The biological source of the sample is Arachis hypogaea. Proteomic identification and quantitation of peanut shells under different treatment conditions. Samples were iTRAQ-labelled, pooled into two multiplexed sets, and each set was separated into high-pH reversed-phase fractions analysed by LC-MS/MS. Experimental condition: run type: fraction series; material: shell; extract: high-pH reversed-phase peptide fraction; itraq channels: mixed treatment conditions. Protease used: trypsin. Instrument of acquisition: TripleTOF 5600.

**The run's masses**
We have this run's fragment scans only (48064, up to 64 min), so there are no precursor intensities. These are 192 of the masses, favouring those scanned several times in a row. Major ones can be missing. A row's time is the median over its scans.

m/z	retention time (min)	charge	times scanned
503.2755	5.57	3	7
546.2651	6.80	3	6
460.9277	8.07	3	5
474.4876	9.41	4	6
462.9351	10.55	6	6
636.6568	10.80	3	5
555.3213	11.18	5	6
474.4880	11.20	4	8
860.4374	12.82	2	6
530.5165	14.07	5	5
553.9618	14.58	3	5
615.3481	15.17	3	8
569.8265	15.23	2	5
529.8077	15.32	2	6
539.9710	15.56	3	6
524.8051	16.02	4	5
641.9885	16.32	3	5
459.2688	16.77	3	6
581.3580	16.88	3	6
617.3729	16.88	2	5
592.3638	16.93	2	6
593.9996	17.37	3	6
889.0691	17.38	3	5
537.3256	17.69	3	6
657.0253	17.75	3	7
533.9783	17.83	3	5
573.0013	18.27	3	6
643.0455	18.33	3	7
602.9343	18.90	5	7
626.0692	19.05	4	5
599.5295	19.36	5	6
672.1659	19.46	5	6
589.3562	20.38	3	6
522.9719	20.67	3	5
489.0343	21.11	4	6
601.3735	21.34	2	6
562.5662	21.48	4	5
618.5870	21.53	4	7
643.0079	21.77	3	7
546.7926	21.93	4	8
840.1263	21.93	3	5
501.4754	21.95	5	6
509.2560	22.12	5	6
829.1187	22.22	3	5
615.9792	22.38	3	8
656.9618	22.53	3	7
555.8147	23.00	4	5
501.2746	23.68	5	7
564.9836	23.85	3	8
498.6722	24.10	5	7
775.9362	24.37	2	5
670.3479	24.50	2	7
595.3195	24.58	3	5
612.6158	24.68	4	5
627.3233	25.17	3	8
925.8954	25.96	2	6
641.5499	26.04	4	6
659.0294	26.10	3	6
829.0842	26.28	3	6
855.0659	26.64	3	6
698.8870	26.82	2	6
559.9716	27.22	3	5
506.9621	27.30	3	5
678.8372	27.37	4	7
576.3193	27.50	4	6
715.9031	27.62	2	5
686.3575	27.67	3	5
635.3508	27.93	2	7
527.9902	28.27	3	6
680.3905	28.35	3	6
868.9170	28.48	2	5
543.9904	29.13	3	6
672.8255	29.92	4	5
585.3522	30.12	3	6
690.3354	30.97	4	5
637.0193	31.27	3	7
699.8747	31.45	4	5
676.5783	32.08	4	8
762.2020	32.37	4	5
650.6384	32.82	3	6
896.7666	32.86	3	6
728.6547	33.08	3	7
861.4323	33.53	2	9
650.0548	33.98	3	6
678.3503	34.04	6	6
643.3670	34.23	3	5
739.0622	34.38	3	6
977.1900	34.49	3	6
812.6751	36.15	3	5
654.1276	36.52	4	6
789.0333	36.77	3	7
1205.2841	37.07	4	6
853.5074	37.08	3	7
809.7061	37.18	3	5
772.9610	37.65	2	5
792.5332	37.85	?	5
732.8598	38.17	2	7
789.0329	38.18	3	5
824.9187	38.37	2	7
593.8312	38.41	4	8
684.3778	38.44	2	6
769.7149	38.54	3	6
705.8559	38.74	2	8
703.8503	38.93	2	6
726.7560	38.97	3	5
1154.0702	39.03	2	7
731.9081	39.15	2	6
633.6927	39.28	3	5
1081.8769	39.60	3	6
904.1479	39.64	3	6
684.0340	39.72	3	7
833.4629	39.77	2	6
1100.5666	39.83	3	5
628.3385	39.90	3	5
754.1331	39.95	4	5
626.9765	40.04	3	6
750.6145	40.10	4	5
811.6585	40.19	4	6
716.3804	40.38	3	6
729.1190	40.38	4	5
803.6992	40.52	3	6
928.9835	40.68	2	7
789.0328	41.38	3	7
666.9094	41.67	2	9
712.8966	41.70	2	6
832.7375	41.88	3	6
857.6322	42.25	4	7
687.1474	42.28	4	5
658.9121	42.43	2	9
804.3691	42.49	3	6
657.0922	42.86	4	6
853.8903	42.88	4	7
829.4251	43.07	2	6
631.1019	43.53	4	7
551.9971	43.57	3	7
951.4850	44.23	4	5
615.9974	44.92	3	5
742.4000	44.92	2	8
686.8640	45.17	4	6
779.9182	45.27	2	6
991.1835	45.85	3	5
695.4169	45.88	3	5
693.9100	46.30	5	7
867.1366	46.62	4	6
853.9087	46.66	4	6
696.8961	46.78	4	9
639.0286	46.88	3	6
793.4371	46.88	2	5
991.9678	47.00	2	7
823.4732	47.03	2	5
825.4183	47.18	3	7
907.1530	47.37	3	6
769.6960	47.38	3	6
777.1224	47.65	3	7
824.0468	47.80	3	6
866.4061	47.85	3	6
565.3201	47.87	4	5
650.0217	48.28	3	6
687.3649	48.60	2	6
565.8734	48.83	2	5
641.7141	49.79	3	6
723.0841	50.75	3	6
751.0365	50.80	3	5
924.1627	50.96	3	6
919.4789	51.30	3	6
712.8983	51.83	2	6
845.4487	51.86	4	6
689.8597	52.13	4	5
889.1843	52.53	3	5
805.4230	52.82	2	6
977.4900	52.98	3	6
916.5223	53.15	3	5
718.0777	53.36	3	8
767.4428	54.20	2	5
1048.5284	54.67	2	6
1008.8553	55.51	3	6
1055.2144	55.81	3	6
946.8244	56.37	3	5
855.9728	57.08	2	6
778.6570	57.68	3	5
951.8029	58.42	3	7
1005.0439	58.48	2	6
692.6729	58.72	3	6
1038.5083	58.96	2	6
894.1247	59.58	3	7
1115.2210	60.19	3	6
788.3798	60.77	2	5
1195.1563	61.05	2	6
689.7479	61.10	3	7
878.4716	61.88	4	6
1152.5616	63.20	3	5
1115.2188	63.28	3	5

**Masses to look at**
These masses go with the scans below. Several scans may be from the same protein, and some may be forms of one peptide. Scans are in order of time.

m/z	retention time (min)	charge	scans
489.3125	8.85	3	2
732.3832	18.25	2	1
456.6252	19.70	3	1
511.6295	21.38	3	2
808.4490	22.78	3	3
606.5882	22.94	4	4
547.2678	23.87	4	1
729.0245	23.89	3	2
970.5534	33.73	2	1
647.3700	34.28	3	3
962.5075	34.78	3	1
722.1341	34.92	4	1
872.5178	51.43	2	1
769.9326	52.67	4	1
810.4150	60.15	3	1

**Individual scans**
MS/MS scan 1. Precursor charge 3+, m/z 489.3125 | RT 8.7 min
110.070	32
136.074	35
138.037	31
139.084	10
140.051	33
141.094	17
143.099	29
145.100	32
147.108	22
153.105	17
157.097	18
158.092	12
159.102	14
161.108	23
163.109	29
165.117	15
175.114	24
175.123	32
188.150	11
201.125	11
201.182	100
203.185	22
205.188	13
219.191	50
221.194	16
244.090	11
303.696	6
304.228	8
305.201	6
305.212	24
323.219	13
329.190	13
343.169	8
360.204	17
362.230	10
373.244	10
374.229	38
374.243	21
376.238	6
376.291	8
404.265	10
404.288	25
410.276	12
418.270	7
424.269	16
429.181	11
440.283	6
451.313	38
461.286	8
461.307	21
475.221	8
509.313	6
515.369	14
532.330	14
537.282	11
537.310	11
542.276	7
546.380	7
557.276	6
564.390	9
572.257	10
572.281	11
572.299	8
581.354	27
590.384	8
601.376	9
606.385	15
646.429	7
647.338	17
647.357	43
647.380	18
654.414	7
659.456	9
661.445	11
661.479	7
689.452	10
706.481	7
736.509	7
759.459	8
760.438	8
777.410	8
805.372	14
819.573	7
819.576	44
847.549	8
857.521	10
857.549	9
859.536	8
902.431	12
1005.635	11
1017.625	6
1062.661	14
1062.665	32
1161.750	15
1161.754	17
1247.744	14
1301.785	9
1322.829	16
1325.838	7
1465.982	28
Peptide call: [iTRAQ8plex]-VGADIVK[iTRAQ8plex]R (90%)
Peak labels: 706.48 (y3) | 819.57 (y4) | 1005.64 (y6) | 1062.66 (y7) | 404.29 (b1) | 461.31 (b2) | 532.33 (b3) | 647.36 (b4) | 760.44 (b5) | 859.54 (b6) | 158.09 (y1-NH3) | 590.38 (y2-NH3) | 689.45 (y3-NH3) | 376.29 (a1) | 305.21 (cleaved tag)

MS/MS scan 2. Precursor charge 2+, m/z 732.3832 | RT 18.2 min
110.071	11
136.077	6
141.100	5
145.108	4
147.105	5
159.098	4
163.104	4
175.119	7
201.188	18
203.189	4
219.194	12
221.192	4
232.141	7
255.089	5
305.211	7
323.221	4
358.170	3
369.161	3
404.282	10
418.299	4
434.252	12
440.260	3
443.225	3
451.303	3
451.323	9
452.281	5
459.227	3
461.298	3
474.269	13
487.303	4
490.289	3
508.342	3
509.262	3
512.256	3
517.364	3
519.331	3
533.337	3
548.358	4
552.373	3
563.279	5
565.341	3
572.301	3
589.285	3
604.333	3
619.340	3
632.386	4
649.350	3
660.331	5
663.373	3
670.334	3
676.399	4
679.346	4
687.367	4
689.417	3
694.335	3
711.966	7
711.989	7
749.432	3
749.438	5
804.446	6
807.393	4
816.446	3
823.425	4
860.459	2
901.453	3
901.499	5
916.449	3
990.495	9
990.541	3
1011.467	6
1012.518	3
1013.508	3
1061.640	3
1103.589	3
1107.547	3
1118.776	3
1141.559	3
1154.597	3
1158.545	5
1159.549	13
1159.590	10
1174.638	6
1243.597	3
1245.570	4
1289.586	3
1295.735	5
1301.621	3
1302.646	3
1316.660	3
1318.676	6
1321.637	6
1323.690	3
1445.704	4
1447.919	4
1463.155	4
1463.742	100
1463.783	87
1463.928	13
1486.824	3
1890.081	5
Peptide call: [iTRAQ8plex]-EEIQADLEGR (85%); or another sequence or form (15%)
Peak labels: 175.12 (y1) | 232.14 (y2) | 474.27 (y4) | 589.29 (y5) | 660.33 (y6) | 434.25 (b1) | 804.45 (b4) | 990.50 (b6) | 1103.59 (b7) | 1012.52 (y9-H2O) | 1013.51 (y9-NH3) | 305.21 (cleaved tag)

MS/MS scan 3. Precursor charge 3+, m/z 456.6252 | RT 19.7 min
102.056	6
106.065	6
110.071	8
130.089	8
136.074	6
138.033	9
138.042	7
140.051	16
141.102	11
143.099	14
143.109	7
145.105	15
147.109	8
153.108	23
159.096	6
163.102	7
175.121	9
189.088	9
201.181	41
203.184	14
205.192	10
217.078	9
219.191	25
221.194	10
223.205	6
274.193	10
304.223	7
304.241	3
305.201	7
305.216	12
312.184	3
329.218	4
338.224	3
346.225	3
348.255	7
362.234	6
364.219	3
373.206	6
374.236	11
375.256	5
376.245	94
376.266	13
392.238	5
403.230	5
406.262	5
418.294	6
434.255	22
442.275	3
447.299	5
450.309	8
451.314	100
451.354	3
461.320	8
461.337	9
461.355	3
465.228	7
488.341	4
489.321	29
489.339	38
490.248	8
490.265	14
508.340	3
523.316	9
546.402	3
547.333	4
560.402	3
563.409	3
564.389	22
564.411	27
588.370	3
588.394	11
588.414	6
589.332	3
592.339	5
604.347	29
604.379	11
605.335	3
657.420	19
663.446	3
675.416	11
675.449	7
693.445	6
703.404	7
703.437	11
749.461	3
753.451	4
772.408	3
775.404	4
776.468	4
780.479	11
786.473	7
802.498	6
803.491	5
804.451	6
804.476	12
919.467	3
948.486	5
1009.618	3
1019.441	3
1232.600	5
Peptide call: [iTRAQ8plex]-ALVSELK[iTRAQ8plex] (99%)
Peak labels: 451.31 (y1) | 564.41 (y2) | 693.45 (y3) | 780.48 (y4) | 376.25 (b1) | 489.34 (b2) | 588.39 (b3) | 804.48 (b5) | 274.19 (y2-NH3²⁺) | 338.22 (y3-H2O²⁺) | 657.42 (b4-H2O) | 786.47 (b5-H2O) | 348.26 (a1) | 461.34 (a2) | 560.40 (a3) | 102.06 (E immonium)

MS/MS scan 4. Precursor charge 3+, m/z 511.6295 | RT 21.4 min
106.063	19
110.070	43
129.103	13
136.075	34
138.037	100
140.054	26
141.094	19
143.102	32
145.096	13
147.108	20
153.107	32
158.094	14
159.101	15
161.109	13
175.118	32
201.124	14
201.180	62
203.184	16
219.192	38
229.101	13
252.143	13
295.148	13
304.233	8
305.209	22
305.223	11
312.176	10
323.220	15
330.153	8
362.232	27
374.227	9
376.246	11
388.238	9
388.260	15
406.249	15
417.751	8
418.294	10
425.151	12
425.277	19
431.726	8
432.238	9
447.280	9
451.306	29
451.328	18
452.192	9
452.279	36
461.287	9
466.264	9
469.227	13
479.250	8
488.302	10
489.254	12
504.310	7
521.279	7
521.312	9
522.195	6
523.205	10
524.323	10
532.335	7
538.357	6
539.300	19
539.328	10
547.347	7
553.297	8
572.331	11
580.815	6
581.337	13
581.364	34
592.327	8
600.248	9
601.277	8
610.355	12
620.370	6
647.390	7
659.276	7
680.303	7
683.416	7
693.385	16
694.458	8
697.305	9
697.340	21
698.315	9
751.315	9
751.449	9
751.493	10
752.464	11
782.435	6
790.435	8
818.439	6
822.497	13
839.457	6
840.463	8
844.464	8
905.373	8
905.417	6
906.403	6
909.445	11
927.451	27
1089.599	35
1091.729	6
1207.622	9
Peptide call: [iTRAQ8plex]-FSATAGLGVIHR (99%)
Peak labels: 175.12 (y1) | 312.18 (y2) | 524.32 (y4) | 751.45 (y7) | 822.50 (y8) | 452.28 (b1) | 610.36 (b3) | 782.44 (b5) | 839.46 (b6) | 158.09 (y1-NH3) | 295.15 (y2-NH3) | 521.31 (b2-H2O) | 693.39 (b4-H2O) | 110.07 (H immonium) | 305.21 (cleaved tag)

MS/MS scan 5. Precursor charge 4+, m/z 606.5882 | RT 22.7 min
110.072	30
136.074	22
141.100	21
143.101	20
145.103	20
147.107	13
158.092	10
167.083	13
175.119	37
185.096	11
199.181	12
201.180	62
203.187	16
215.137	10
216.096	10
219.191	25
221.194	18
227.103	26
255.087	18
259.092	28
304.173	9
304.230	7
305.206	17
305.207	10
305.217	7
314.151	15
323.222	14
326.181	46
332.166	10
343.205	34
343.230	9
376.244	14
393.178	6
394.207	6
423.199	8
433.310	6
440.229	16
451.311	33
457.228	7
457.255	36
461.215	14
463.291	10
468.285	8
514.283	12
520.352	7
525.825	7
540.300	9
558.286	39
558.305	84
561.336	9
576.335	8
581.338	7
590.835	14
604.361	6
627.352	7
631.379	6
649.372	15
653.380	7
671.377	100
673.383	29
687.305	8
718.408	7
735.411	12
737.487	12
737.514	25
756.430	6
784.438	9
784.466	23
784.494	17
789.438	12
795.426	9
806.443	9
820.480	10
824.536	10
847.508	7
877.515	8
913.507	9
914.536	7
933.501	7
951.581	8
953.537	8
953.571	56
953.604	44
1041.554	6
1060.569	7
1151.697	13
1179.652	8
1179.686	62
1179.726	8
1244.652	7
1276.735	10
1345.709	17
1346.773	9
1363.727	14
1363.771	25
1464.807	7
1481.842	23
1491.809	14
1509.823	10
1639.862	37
Peptide call: [iTRAQ8plex]-K[iTRAQ8plex]SEPEPSFEILTNPAR (99%)
Peak labels: 175.12 (y1) | 343.21 (y3) | 457.26 (y4) | 558.31 (y5) | 671.38 (y6) | 784.47 (y7) | 913.51 (y8) | 1060.57 (y9) | 1244.65 (y11) | 737.51 (b1) | 824.54 (b2) | 953.57 (b3) | 525.83 (b4²⁺) | 1179.69 (b5) | 1276.74 (b6) | 1363.77 (b7) | 1639.86 (b9) | 158.09 (y1-NH3) | 326.18 (y3-NH3) | 440.23 (y4-NH3) | 653.38 (y6-H2O) | 468.29 (b3-H2O²⁺) | 581.34 (b5-H2O²⁺) | 673.38 (b7-H2O²⁺)

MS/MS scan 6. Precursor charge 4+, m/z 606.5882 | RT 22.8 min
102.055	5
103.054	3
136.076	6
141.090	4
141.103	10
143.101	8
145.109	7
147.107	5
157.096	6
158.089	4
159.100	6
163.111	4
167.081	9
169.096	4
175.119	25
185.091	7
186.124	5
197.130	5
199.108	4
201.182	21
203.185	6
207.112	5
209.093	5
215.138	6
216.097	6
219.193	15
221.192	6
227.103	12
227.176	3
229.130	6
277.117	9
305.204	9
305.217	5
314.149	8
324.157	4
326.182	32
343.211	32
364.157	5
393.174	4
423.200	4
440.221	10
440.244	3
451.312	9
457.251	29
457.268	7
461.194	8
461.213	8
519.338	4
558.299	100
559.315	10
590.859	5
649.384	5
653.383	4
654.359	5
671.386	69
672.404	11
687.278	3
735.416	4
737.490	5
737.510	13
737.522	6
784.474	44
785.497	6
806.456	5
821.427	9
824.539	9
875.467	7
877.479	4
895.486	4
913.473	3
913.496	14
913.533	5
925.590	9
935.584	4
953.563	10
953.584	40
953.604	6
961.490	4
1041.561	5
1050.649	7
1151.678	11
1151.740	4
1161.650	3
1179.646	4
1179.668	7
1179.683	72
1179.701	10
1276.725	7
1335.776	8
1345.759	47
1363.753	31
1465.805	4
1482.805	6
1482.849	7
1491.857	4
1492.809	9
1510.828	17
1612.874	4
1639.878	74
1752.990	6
Same precursor as scan 5 and at about the same time. Recurring here: scan 5's b9, y1, y3, y4, y5, y6, y7 and y8.
Peptide call: [iTRAQ8plex]-K[iTRAQ8plex]SEPEPSFEILTNPAR (99%)
Peak labels: 175.12 (y1) | 343.21 (y3) | 457.25 (y4) | 229.13 (y4²⁺) | 558.30 (y5) | 671.39 (y6) | 784.47 (y7) | 913.50 (y8) | 737.51 (b1) | 824.54 (b2) | 953.58 (b3) | 1050.65 (b4) | 1179.68 (b5) | 1276.73 (b6) | 1363.75 (b7) | 1510.83 (b8) | 1639.88 (b9) | 1752.99 (b10) | 326.18 (y3-NH3) | 440.22 (y4-NH3) | 653.38 (y6-H2O) | 654.36 (y6-NH3) | 895.49 (y8-H2O) | 935.58 (b3-H2O) | 1161.65 (b5-H2O) | 1345.76 (b7-H2O) | 1492.81 (b8-H2O) | 925.59 (a3) | 1335.78 (a7) | 1482.85 (a8) | 141.10 (internal PA-CO) | 157.10 (internal PS-CO) | 167.08 (internal PS-H2O) | 169.10 (internal PA) | 185.09 (internal PS) | 197.13 (internal LT-H2O) | 199.11 (internal EP-CO) | 209.09 (internal EP-H2O) | 215.14 (internal LT) | 216.10 (internal TN) | 227.10 (internal EP) | 227.18 (internal IL) | 277.12 (internal FE) | 324.16 (internal PEP) | 457.27 (internal EILT) | 102.06 (E immonium)

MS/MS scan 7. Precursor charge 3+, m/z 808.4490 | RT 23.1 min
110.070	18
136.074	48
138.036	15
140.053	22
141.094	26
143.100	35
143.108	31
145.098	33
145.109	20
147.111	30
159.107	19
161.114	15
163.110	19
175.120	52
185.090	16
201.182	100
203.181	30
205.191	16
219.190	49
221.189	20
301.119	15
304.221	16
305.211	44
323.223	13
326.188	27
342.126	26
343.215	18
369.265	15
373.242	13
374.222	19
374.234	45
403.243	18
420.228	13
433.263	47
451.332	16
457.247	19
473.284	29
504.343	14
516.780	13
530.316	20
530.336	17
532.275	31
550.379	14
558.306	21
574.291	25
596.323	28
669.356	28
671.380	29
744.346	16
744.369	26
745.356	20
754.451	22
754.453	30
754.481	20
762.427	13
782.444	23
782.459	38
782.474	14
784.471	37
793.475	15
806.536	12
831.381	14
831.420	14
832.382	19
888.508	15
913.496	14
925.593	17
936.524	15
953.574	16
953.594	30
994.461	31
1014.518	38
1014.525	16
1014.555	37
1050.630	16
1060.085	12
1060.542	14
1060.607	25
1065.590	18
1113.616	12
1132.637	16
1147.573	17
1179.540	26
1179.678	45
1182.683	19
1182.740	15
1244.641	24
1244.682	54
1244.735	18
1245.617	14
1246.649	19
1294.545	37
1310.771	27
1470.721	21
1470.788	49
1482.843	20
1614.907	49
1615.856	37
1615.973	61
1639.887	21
Same neutral mass as scan 5, at another charge and at about the same time. Shared peaks include scan 5's b5, b9, y1, y4, y5, y6, y7 and y8.
Peptide call: [iTRAQ8plex]-K[iTRAQ8plex]SEPEPSFEILTNPAR (99%)
Peak labels: 175.12 (y1) | 343.22 (y3) | 457.25 (y4) | 558.31 (y5) | 671.38 (y6) | 784.47 (y7) | 913.50 (y8) | 1244.68 (y11) | 1470.79 (y13) | 369.27 (b1²⁺) | 953.59 (b3) | 1050.63 (b4) | 1179.68 (b5) | 1639.89 (b9) | 326.19 (y3-NH3) | 806.54 (b2-H2O) | 925.59 (a3)

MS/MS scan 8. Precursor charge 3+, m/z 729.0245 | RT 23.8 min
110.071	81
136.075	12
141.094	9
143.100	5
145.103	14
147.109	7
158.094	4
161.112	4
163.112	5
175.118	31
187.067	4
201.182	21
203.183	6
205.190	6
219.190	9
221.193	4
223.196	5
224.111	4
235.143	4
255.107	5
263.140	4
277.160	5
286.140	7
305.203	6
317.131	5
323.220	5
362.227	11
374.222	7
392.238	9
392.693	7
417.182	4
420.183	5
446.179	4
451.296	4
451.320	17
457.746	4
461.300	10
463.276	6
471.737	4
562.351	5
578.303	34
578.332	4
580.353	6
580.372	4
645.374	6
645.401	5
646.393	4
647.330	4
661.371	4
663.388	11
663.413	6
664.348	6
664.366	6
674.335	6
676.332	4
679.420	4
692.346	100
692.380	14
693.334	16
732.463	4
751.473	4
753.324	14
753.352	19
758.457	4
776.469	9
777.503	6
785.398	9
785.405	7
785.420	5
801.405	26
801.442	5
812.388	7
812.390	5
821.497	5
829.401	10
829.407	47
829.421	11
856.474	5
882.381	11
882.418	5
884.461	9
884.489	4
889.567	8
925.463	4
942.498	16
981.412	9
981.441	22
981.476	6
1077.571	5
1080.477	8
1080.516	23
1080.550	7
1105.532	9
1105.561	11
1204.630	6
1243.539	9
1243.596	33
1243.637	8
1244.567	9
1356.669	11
Peptide call: [iTRAQ8plex]-SADNHLYVVEGMQFDR (99%)
Peak labels: 175.12 (y1) | 753.32 (y6) | 882.38 (y7) | 981.44 (y8) | 1080.52 (y9) | 1243.60 (y10) | 1356.67 (y11) | 392.24 (b1) | 463.28 (b2) | 578.30 (b3) | 692.35 (b4) | 829.41 (b5) | 942.50 (b6) | 1105.56 (b7) | 1204.63 (b8) | 158.09 (y1-NH3) | 420.18 (y3-NH3) | 674.34 (b4-H2O) | 812.39 (b5-NH3) | 925.46 (b6-NH3) | 235.14 (internal YV-CO) | 263.14 (internal YV) | 286.14 (internal VEG) | 417.18 (internal VEGM) | 110.07 (H immonium) | 136.08 (Y immonium)

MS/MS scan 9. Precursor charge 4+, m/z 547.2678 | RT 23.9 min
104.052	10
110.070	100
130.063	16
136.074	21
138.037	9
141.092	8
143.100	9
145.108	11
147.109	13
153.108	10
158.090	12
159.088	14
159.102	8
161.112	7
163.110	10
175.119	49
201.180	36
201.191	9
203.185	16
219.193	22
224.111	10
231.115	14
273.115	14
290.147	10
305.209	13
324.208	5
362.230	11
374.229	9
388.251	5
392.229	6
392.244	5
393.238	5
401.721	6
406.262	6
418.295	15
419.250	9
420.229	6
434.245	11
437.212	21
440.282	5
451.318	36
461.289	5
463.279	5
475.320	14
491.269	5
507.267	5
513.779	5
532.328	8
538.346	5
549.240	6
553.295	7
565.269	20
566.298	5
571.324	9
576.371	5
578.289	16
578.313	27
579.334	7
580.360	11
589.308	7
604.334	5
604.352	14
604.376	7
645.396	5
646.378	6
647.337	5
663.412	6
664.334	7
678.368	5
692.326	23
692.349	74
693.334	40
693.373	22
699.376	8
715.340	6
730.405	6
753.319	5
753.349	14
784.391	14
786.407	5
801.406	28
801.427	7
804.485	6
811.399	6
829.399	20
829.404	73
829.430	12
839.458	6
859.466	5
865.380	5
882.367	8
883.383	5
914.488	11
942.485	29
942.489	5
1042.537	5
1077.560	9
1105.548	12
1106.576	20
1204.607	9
Peptide call: [iTRAQ8plex]-SADNHLYVVEGMQFDR via the M+1 peak (99%)
Peak labels: 175.12 (y1) | 290.15 (y2) | 437.21 (y3) | 565.27 (y4) | 753.32 (y6) | 882.37 (y7) | 392.24 (b1) | 463.28 (b2) | 578.31 (b3) | 692.35 (b4) | 829.40 (b5) | 942.49 (b6) | 1105.55 (b7) | 1204.61 (b8) | 158.09 (y1-NH3) | 273.12 (y2-NH3) | 811.40 (b5-H2O) | 801.41 (a5) | 1077.56 (a7) | 104.05 (M immonium) | 110.07 (H immonium) | 136.07 (Y immonium) | 305.21 (cleaved tag)

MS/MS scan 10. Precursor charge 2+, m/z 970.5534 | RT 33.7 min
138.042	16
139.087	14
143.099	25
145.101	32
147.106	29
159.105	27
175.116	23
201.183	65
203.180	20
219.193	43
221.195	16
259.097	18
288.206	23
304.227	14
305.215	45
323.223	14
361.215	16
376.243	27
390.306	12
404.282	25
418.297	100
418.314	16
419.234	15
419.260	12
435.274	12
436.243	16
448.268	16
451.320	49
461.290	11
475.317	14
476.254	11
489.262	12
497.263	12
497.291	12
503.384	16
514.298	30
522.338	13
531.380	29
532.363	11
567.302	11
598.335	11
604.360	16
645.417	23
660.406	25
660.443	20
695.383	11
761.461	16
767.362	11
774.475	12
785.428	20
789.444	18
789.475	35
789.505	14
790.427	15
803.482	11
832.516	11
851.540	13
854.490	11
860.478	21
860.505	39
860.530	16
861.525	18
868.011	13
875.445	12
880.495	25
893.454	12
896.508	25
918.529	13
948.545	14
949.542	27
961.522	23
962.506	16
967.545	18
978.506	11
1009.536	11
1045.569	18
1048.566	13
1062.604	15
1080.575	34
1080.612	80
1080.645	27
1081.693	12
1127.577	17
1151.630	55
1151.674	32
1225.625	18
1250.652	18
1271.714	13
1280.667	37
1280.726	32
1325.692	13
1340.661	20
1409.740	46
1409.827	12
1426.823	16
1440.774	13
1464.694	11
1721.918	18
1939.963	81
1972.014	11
Peptide call: [iTRAQ8plex]-LLEEAPSPALTPELR (99%)
Peak labels: 175.12 (y1) | 288.21 (y2) | 514.30 (y4) | 896.51 (y8) | 1080.61 (y10) | 1151.63 (y11) | 1280.67 (y12) | 1409.74 (y13) | 418.30 (b1) | 531.38 (b2) | 789.48 (b4) | 860.51 (b5) | 1426.82 (b11) | 497.26 (y4-NH3) | 1062.60 (y10-H2O) | 390.31 (a1) | 503.38 (a2) | 305.22 (cleaved tag)

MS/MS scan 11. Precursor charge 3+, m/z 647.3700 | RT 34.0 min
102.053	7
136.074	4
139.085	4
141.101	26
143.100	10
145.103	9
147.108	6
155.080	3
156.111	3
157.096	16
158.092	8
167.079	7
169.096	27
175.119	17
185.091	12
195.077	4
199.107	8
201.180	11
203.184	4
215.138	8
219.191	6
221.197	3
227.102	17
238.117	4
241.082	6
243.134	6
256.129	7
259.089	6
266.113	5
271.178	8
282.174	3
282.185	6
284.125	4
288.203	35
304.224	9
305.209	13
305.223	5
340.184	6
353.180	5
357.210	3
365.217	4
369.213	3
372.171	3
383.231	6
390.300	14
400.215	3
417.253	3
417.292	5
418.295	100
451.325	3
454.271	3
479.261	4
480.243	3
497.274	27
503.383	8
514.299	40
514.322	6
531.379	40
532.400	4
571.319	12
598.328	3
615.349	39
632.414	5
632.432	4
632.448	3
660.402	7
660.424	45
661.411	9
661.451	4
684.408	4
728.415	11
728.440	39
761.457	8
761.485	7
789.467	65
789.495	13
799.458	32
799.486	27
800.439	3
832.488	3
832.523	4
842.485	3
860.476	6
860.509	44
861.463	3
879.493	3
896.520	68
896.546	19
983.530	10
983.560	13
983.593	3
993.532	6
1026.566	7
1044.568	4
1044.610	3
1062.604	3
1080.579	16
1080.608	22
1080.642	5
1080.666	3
Same neutral mass as scan 10, in a different charge state and at about the same time. The peaks in common include that scan's b2, b4, b5, y1, y2, y4, y8 and y10.
Peptide call: [iTRAQ8plex]-LLEEAPSPALTPELR (99%)
Peak labels: 175.12 (y1) | 288.20 (y2) | 417.25 (y3) | 514.30 (y4) | 615.35 (y5) | 728.44 (y6) | 799.46 (y7) | 896.52 (y8) | 983.56 (y9) | 1080.61 (y10) | 418.30 (b1) | 531.38 (b2) | 660.42 (b3) | 789.47 (b4) | 860.51 (b5) | 1044.57 (b7) | 158.09 (y1-NH3) | 271.18 (y2-NH3) | 400.22 (y3-NH3) | 497.27 (y4-NH3) | 598.33 (y5-NH3) | 879.49 (y8-NH3) | 1062.60 (y10-H2O) | 842.49 (b5-H2O) | 1026.57 (b7-H2O) | 390.30 (a1) | 503.38 (a2) | 632.43 (a3) | 141.10 (internal AP-CO) | 157.10 (internal PS-CO) | 169.10 (internal AP) | 185.09 (internal PS) | 199.11 (internal TP) | 215.14 (internal LT) | 227.10 (internal PE) | 238.12 (internal APS-H2O) | 243.13 (internal LE) | 256.13 (internal APS) | 340.18 (internal PEL) | 353.18 (internal APSP) | 369.21 (internal SPAL) | 383.23 (internal PALT)

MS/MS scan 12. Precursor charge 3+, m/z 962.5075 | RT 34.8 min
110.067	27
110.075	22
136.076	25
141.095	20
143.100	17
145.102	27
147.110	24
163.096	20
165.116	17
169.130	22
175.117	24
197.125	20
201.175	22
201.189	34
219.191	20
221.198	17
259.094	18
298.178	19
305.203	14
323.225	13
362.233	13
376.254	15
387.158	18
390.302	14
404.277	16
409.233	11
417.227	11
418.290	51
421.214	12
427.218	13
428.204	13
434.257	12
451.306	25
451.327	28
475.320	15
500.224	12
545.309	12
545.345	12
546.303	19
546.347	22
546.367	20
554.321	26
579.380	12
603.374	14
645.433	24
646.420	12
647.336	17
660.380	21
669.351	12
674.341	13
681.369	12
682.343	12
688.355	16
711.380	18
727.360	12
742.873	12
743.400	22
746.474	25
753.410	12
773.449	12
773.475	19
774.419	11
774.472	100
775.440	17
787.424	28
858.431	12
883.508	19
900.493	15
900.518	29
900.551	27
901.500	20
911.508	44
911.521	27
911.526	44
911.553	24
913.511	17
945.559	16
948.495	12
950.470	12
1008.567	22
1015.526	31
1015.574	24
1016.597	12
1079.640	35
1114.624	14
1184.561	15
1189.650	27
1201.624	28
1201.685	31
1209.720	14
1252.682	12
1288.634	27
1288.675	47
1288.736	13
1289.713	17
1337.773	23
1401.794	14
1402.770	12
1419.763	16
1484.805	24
Peptide call: [iTRAQ8plex]-IQVEHPVTEM[Oxidation]ISSVDLIEEQIR (99%)
Peak labels: 175.12 (y1) | 545.31 (y4) | 674.34 (y5) | 787.42 (y6) | 900.52 (y7) | 1015.53 (y8) | 1114.62 (y9) | 1201.62 (y10) | 1288.68 (y11) | 418.29 (b1) | 546.35 (b2) | 645.43 (b3) | 774.47 (b4) | 911.53 (b5) | 1008.57 (b6) | 554.32 (b7²⁺) | 742.87 (b10²⁺) | 390.30 (a1) | 427.22 (internal PVTE) | 110.07 (H immonium)

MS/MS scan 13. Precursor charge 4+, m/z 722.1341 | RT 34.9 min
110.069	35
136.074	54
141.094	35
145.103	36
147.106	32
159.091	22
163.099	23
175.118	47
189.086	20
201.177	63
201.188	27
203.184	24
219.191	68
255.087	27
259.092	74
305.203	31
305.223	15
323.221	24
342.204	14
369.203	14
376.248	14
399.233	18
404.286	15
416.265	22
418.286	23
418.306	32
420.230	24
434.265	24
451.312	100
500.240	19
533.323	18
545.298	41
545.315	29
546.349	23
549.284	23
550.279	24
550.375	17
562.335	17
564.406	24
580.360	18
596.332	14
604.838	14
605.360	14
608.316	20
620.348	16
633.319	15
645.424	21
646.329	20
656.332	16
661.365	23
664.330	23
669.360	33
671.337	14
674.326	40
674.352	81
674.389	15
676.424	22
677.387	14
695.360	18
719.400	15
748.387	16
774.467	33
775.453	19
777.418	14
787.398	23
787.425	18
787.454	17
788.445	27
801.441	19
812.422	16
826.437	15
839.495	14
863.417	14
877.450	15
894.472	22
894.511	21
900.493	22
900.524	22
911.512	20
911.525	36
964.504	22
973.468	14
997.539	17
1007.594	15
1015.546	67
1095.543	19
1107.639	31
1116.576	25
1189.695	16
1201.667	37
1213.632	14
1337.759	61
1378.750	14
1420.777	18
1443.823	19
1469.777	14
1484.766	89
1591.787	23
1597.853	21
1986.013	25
Same neutral mass as scan 12, in a different charge state and at about the same time. Recurring here: that scan's b4, b5, y1, y4, y5, y6, y7 and y8.
Peptide call: [iTRAQ8plex]-IQVEHPVTEM[Oxidation]ISSVDLIEEQIR (99%)
Peak labels: 175.12 (y1) | 416.27 (y3) | 545.30 (y4) | 674.35 (y5) | 787.43 (y6) | 900.52 (y7) | 1015.55 (y8) | 546.35 (b2) | 645.42 (b3) | 774.47 (b4) | 911.53 (b5) | 1107.64 (b7) | 1337.76 (b9) | 669.36 (b9²⁺) | 1484.77 (b10) | 1597.85 (b11) | 1986.01 (b15) | 399.23 (y3-NH3) | 656.33 (y5-H2O) | 997.54 (y8-H2O) | 894.51 (b5-NH3) | 545.32 (b7-H2O²⁺) | 596.33 (b8-NH3²⁺) | 1420.78 (b10-CH4SO) | 877.45 (b13-H2O²⁺) | 342.20 (internal DLI) | 110.07 (H immonium)

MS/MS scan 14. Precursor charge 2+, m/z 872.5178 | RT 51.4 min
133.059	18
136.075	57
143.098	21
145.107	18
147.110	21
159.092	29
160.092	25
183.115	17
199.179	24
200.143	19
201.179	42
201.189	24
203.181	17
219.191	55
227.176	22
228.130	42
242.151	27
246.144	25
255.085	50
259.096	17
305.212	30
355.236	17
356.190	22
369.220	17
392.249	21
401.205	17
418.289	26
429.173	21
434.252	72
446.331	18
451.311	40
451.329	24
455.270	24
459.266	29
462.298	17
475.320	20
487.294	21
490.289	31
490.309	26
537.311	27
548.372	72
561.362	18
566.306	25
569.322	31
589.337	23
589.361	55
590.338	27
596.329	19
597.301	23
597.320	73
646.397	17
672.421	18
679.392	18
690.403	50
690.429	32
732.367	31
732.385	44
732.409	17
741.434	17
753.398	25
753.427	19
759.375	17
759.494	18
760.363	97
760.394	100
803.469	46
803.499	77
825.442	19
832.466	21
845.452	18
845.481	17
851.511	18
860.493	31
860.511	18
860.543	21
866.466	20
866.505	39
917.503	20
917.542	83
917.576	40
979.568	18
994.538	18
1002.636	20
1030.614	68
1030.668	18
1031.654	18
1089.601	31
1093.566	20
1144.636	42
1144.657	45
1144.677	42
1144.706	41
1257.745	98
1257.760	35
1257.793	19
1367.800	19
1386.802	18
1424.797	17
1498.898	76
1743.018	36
Peptide call: [iTRAQ8plex]-GQVTIGGINIQLLN (99%)
Peak labels: 133.06 (y1) | 246.14 (y2) | 487.29 (y4) | 490.29 (b2) | 589.36 (b3) | 690.40 (b4) | 803.50 (b5) | 860.51 (b6) | 917.54 (b7) | 1030.61 (b8) | 1144.66 (b9) | 1257.75 (b10) | 1498.90 (b12) | 1367.80 (b11-H2O) | 462.30 (a2) | 561.36 (a3) | 355.24 (internal IQL) | 356.19 (internal NIQ) | 305.21 (cleaved tag)

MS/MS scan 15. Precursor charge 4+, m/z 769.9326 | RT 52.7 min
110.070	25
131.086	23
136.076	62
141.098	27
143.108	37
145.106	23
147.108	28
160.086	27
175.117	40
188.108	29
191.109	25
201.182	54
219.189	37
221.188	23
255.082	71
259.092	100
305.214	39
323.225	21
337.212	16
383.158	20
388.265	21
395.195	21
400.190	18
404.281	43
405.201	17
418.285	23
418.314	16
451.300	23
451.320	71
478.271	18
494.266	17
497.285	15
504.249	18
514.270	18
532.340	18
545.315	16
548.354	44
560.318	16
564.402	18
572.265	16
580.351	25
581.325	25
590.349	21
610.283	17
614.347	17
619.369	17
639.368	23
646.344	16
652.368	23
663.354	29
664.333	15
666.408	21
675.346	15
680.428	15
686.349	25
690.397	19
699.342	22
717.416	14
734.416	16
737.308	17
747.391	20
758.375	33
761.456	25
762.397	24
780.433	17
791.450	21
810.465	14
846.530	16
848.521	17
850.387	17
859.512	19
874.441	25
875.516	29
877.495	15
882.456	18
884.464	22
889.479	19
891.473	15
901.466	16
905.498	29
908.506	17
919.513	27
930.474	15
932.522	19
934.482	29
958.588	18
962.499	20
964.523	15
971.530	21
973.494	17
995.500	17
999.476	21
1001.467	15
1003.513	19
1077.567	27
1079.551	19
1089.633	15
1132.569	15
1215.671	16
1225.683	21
Peptide call: unknown

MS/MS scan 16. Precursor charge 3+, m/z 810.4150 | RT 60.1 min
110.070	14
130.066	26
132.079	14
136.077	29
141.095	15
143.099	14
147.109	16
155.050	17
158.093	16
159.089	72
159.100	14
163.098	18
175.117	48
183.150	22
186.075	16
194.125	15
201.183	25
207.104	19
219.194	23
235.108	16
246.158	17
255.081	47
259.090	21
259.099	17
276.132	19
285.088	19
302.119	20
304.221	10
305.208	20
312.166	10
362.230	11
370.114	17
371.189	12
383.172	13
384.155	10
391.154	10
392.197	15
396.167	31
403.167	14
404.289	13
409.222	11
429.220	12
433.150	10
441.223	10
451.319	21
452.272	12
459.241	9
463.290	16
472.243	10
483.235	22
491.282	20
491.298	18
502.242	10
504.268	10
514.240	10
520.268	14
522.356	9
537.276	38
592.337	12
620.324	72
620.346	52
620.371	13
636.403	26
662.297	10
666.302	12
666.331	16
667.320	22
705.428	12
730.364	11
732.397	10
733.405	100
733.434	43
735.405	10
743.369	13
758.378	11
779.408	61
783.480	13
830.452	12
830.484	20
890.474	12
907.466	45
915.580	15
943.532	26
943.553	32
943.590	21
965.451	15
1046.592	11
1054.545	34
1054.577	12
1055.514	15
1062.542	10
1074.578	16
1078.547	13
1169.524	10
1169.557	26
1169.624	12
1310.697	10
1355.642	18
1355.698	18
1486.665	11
Peptide call: [iTRAQ8plex]-WELPLMWDFQLEQYAR (99%)
Peak labels: 175.12 (y1) | 246.16 (y2) | 409.22 (y3) | 537.28 (y4) | 666.33 (y5) | 779.41 (y6) | 907.47 (y7) | 1054.55 (y8) | 1169.56 (y9) | 1355.64 (y10) | 1486.67 (y11) | 491.30 (b1) | 620.32 (b2) | 733.41 (b3) | 830.48 (b4) | 943.55 (b5) | 1074.58 (b6) | 158.09 (y1-NH3) | 392.20 (y3-NH3) | 463.29 (a1) | 592.34 (a2) | 705.43 (a3) | 136.08 (Y immonium) | 159.09 (W immonium)

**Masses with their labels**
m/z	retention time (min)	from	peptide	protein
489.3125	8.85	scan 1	[iTRAQ8plex]-VGADIVK[iTRAQ8plex]R	RuBisCO large subunit-binding protein subunit beta (A0A445CHG7)
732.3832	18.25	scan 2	[iTRAQ8plex]-EEIQADLEGR	Cytochrome c oxidase subunit 5b-2 (A0A445BQC1)
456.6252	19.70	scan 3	[iTRAQ8plex]-ALVSELK[iTRAQ8plex]	RuBisCO large subunit-binding protein subunit beta (A0A445CHG7)
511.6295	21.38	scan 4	[iTRAQ8plex]-FSATAGLGVIHR	26S proteasome non-ATPase regulatory subunit 1 homolog (A0A444ZUD7)
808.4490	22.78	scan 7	[iTRAQ8plex]-K[iTRAQ8plex]SEPEPSFEILTNPAR	26S proteasome non-ATPase regulatory subunit 1 homolog (A0A444ZUD7)
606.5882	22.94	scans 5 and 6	[iTRAQ8plex]-K[iTRAQ8plex]SEPEPSFEILTNPAR	26S proteasome non-ATPase regulatory subunit 1 homolog (A0A444ZUD7)
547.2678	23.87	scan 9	[iTRAQ8plex]-SADNHLYVVEGMQFDR via the M+1 peak	RuBisCO large subunit-binding protein subunit beta (A0A445CHG7)
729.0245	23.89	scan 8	[iTRAQ8plex]-SADNHLYVVEGMQFDR	RuBisCO large subunit-binding protein subunit beta (A0A445CHG7)
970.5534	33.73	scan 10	[iTRAQ8plex]-LLEEAPSPALTPELR	biotin carboxylase (A0A445DVB4)
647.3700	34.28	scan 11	[iTRAQ8plex]-LLEEAPSPALTPELR	biotin carboxylase (A0A445DVB4)
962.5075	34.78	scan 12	[iTRAQ8plex]-IQVEHPVTEM[Oxidation]ISSVDLIEEQIR	biotin carboxylase (A0A445DVB4)
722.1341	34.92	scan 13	[iTRAQ8plex]-IQVEHPVTEM[Oxidation]ISSVDLIEEQIR	biotin carboxylase (A0A445DVB4)
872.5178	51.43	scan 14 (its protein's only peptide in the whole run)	[iTRAQ8plex]-GQVTIGGINIQLLN	Tyrosinase copper-binding domain-containing protein (A0A444WYG1) (rests on one peptide)
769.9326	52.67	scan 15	unlabelled	-
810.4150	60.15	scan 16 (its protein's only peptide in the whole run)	[iTRAQ8plex]-WELPLMWDFQLEQYAR	SCP domain-containing protein (A0A445AV76) (rests on one peptide)

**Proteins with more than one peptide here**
- Scans 1, 3, 8 and 9: 3 peptides of RuBisCO large subunit-binding protein subunit beta (Ahy_A07g036958, A0A445CHG7). These scans cover residues 183-189, 238-253 and 496-503 of its 602 residues.
- Scans 4, 5, 6 and 7: 2 peptides of 26S proteasome non-ATPase regulatory subunit 1 homolog (Ahy_B03g062436, A0A444ZUD7). These scans cover residues 440-451 and 928-943 of its 1027 residues.
- Scans 10, 11, 12 and 13: 2 peptides of biotin carboxylase (Ahy_A03g013369, A0A445DVB4). These scans cover residues 405-419 and 460-481 of its 637 residues.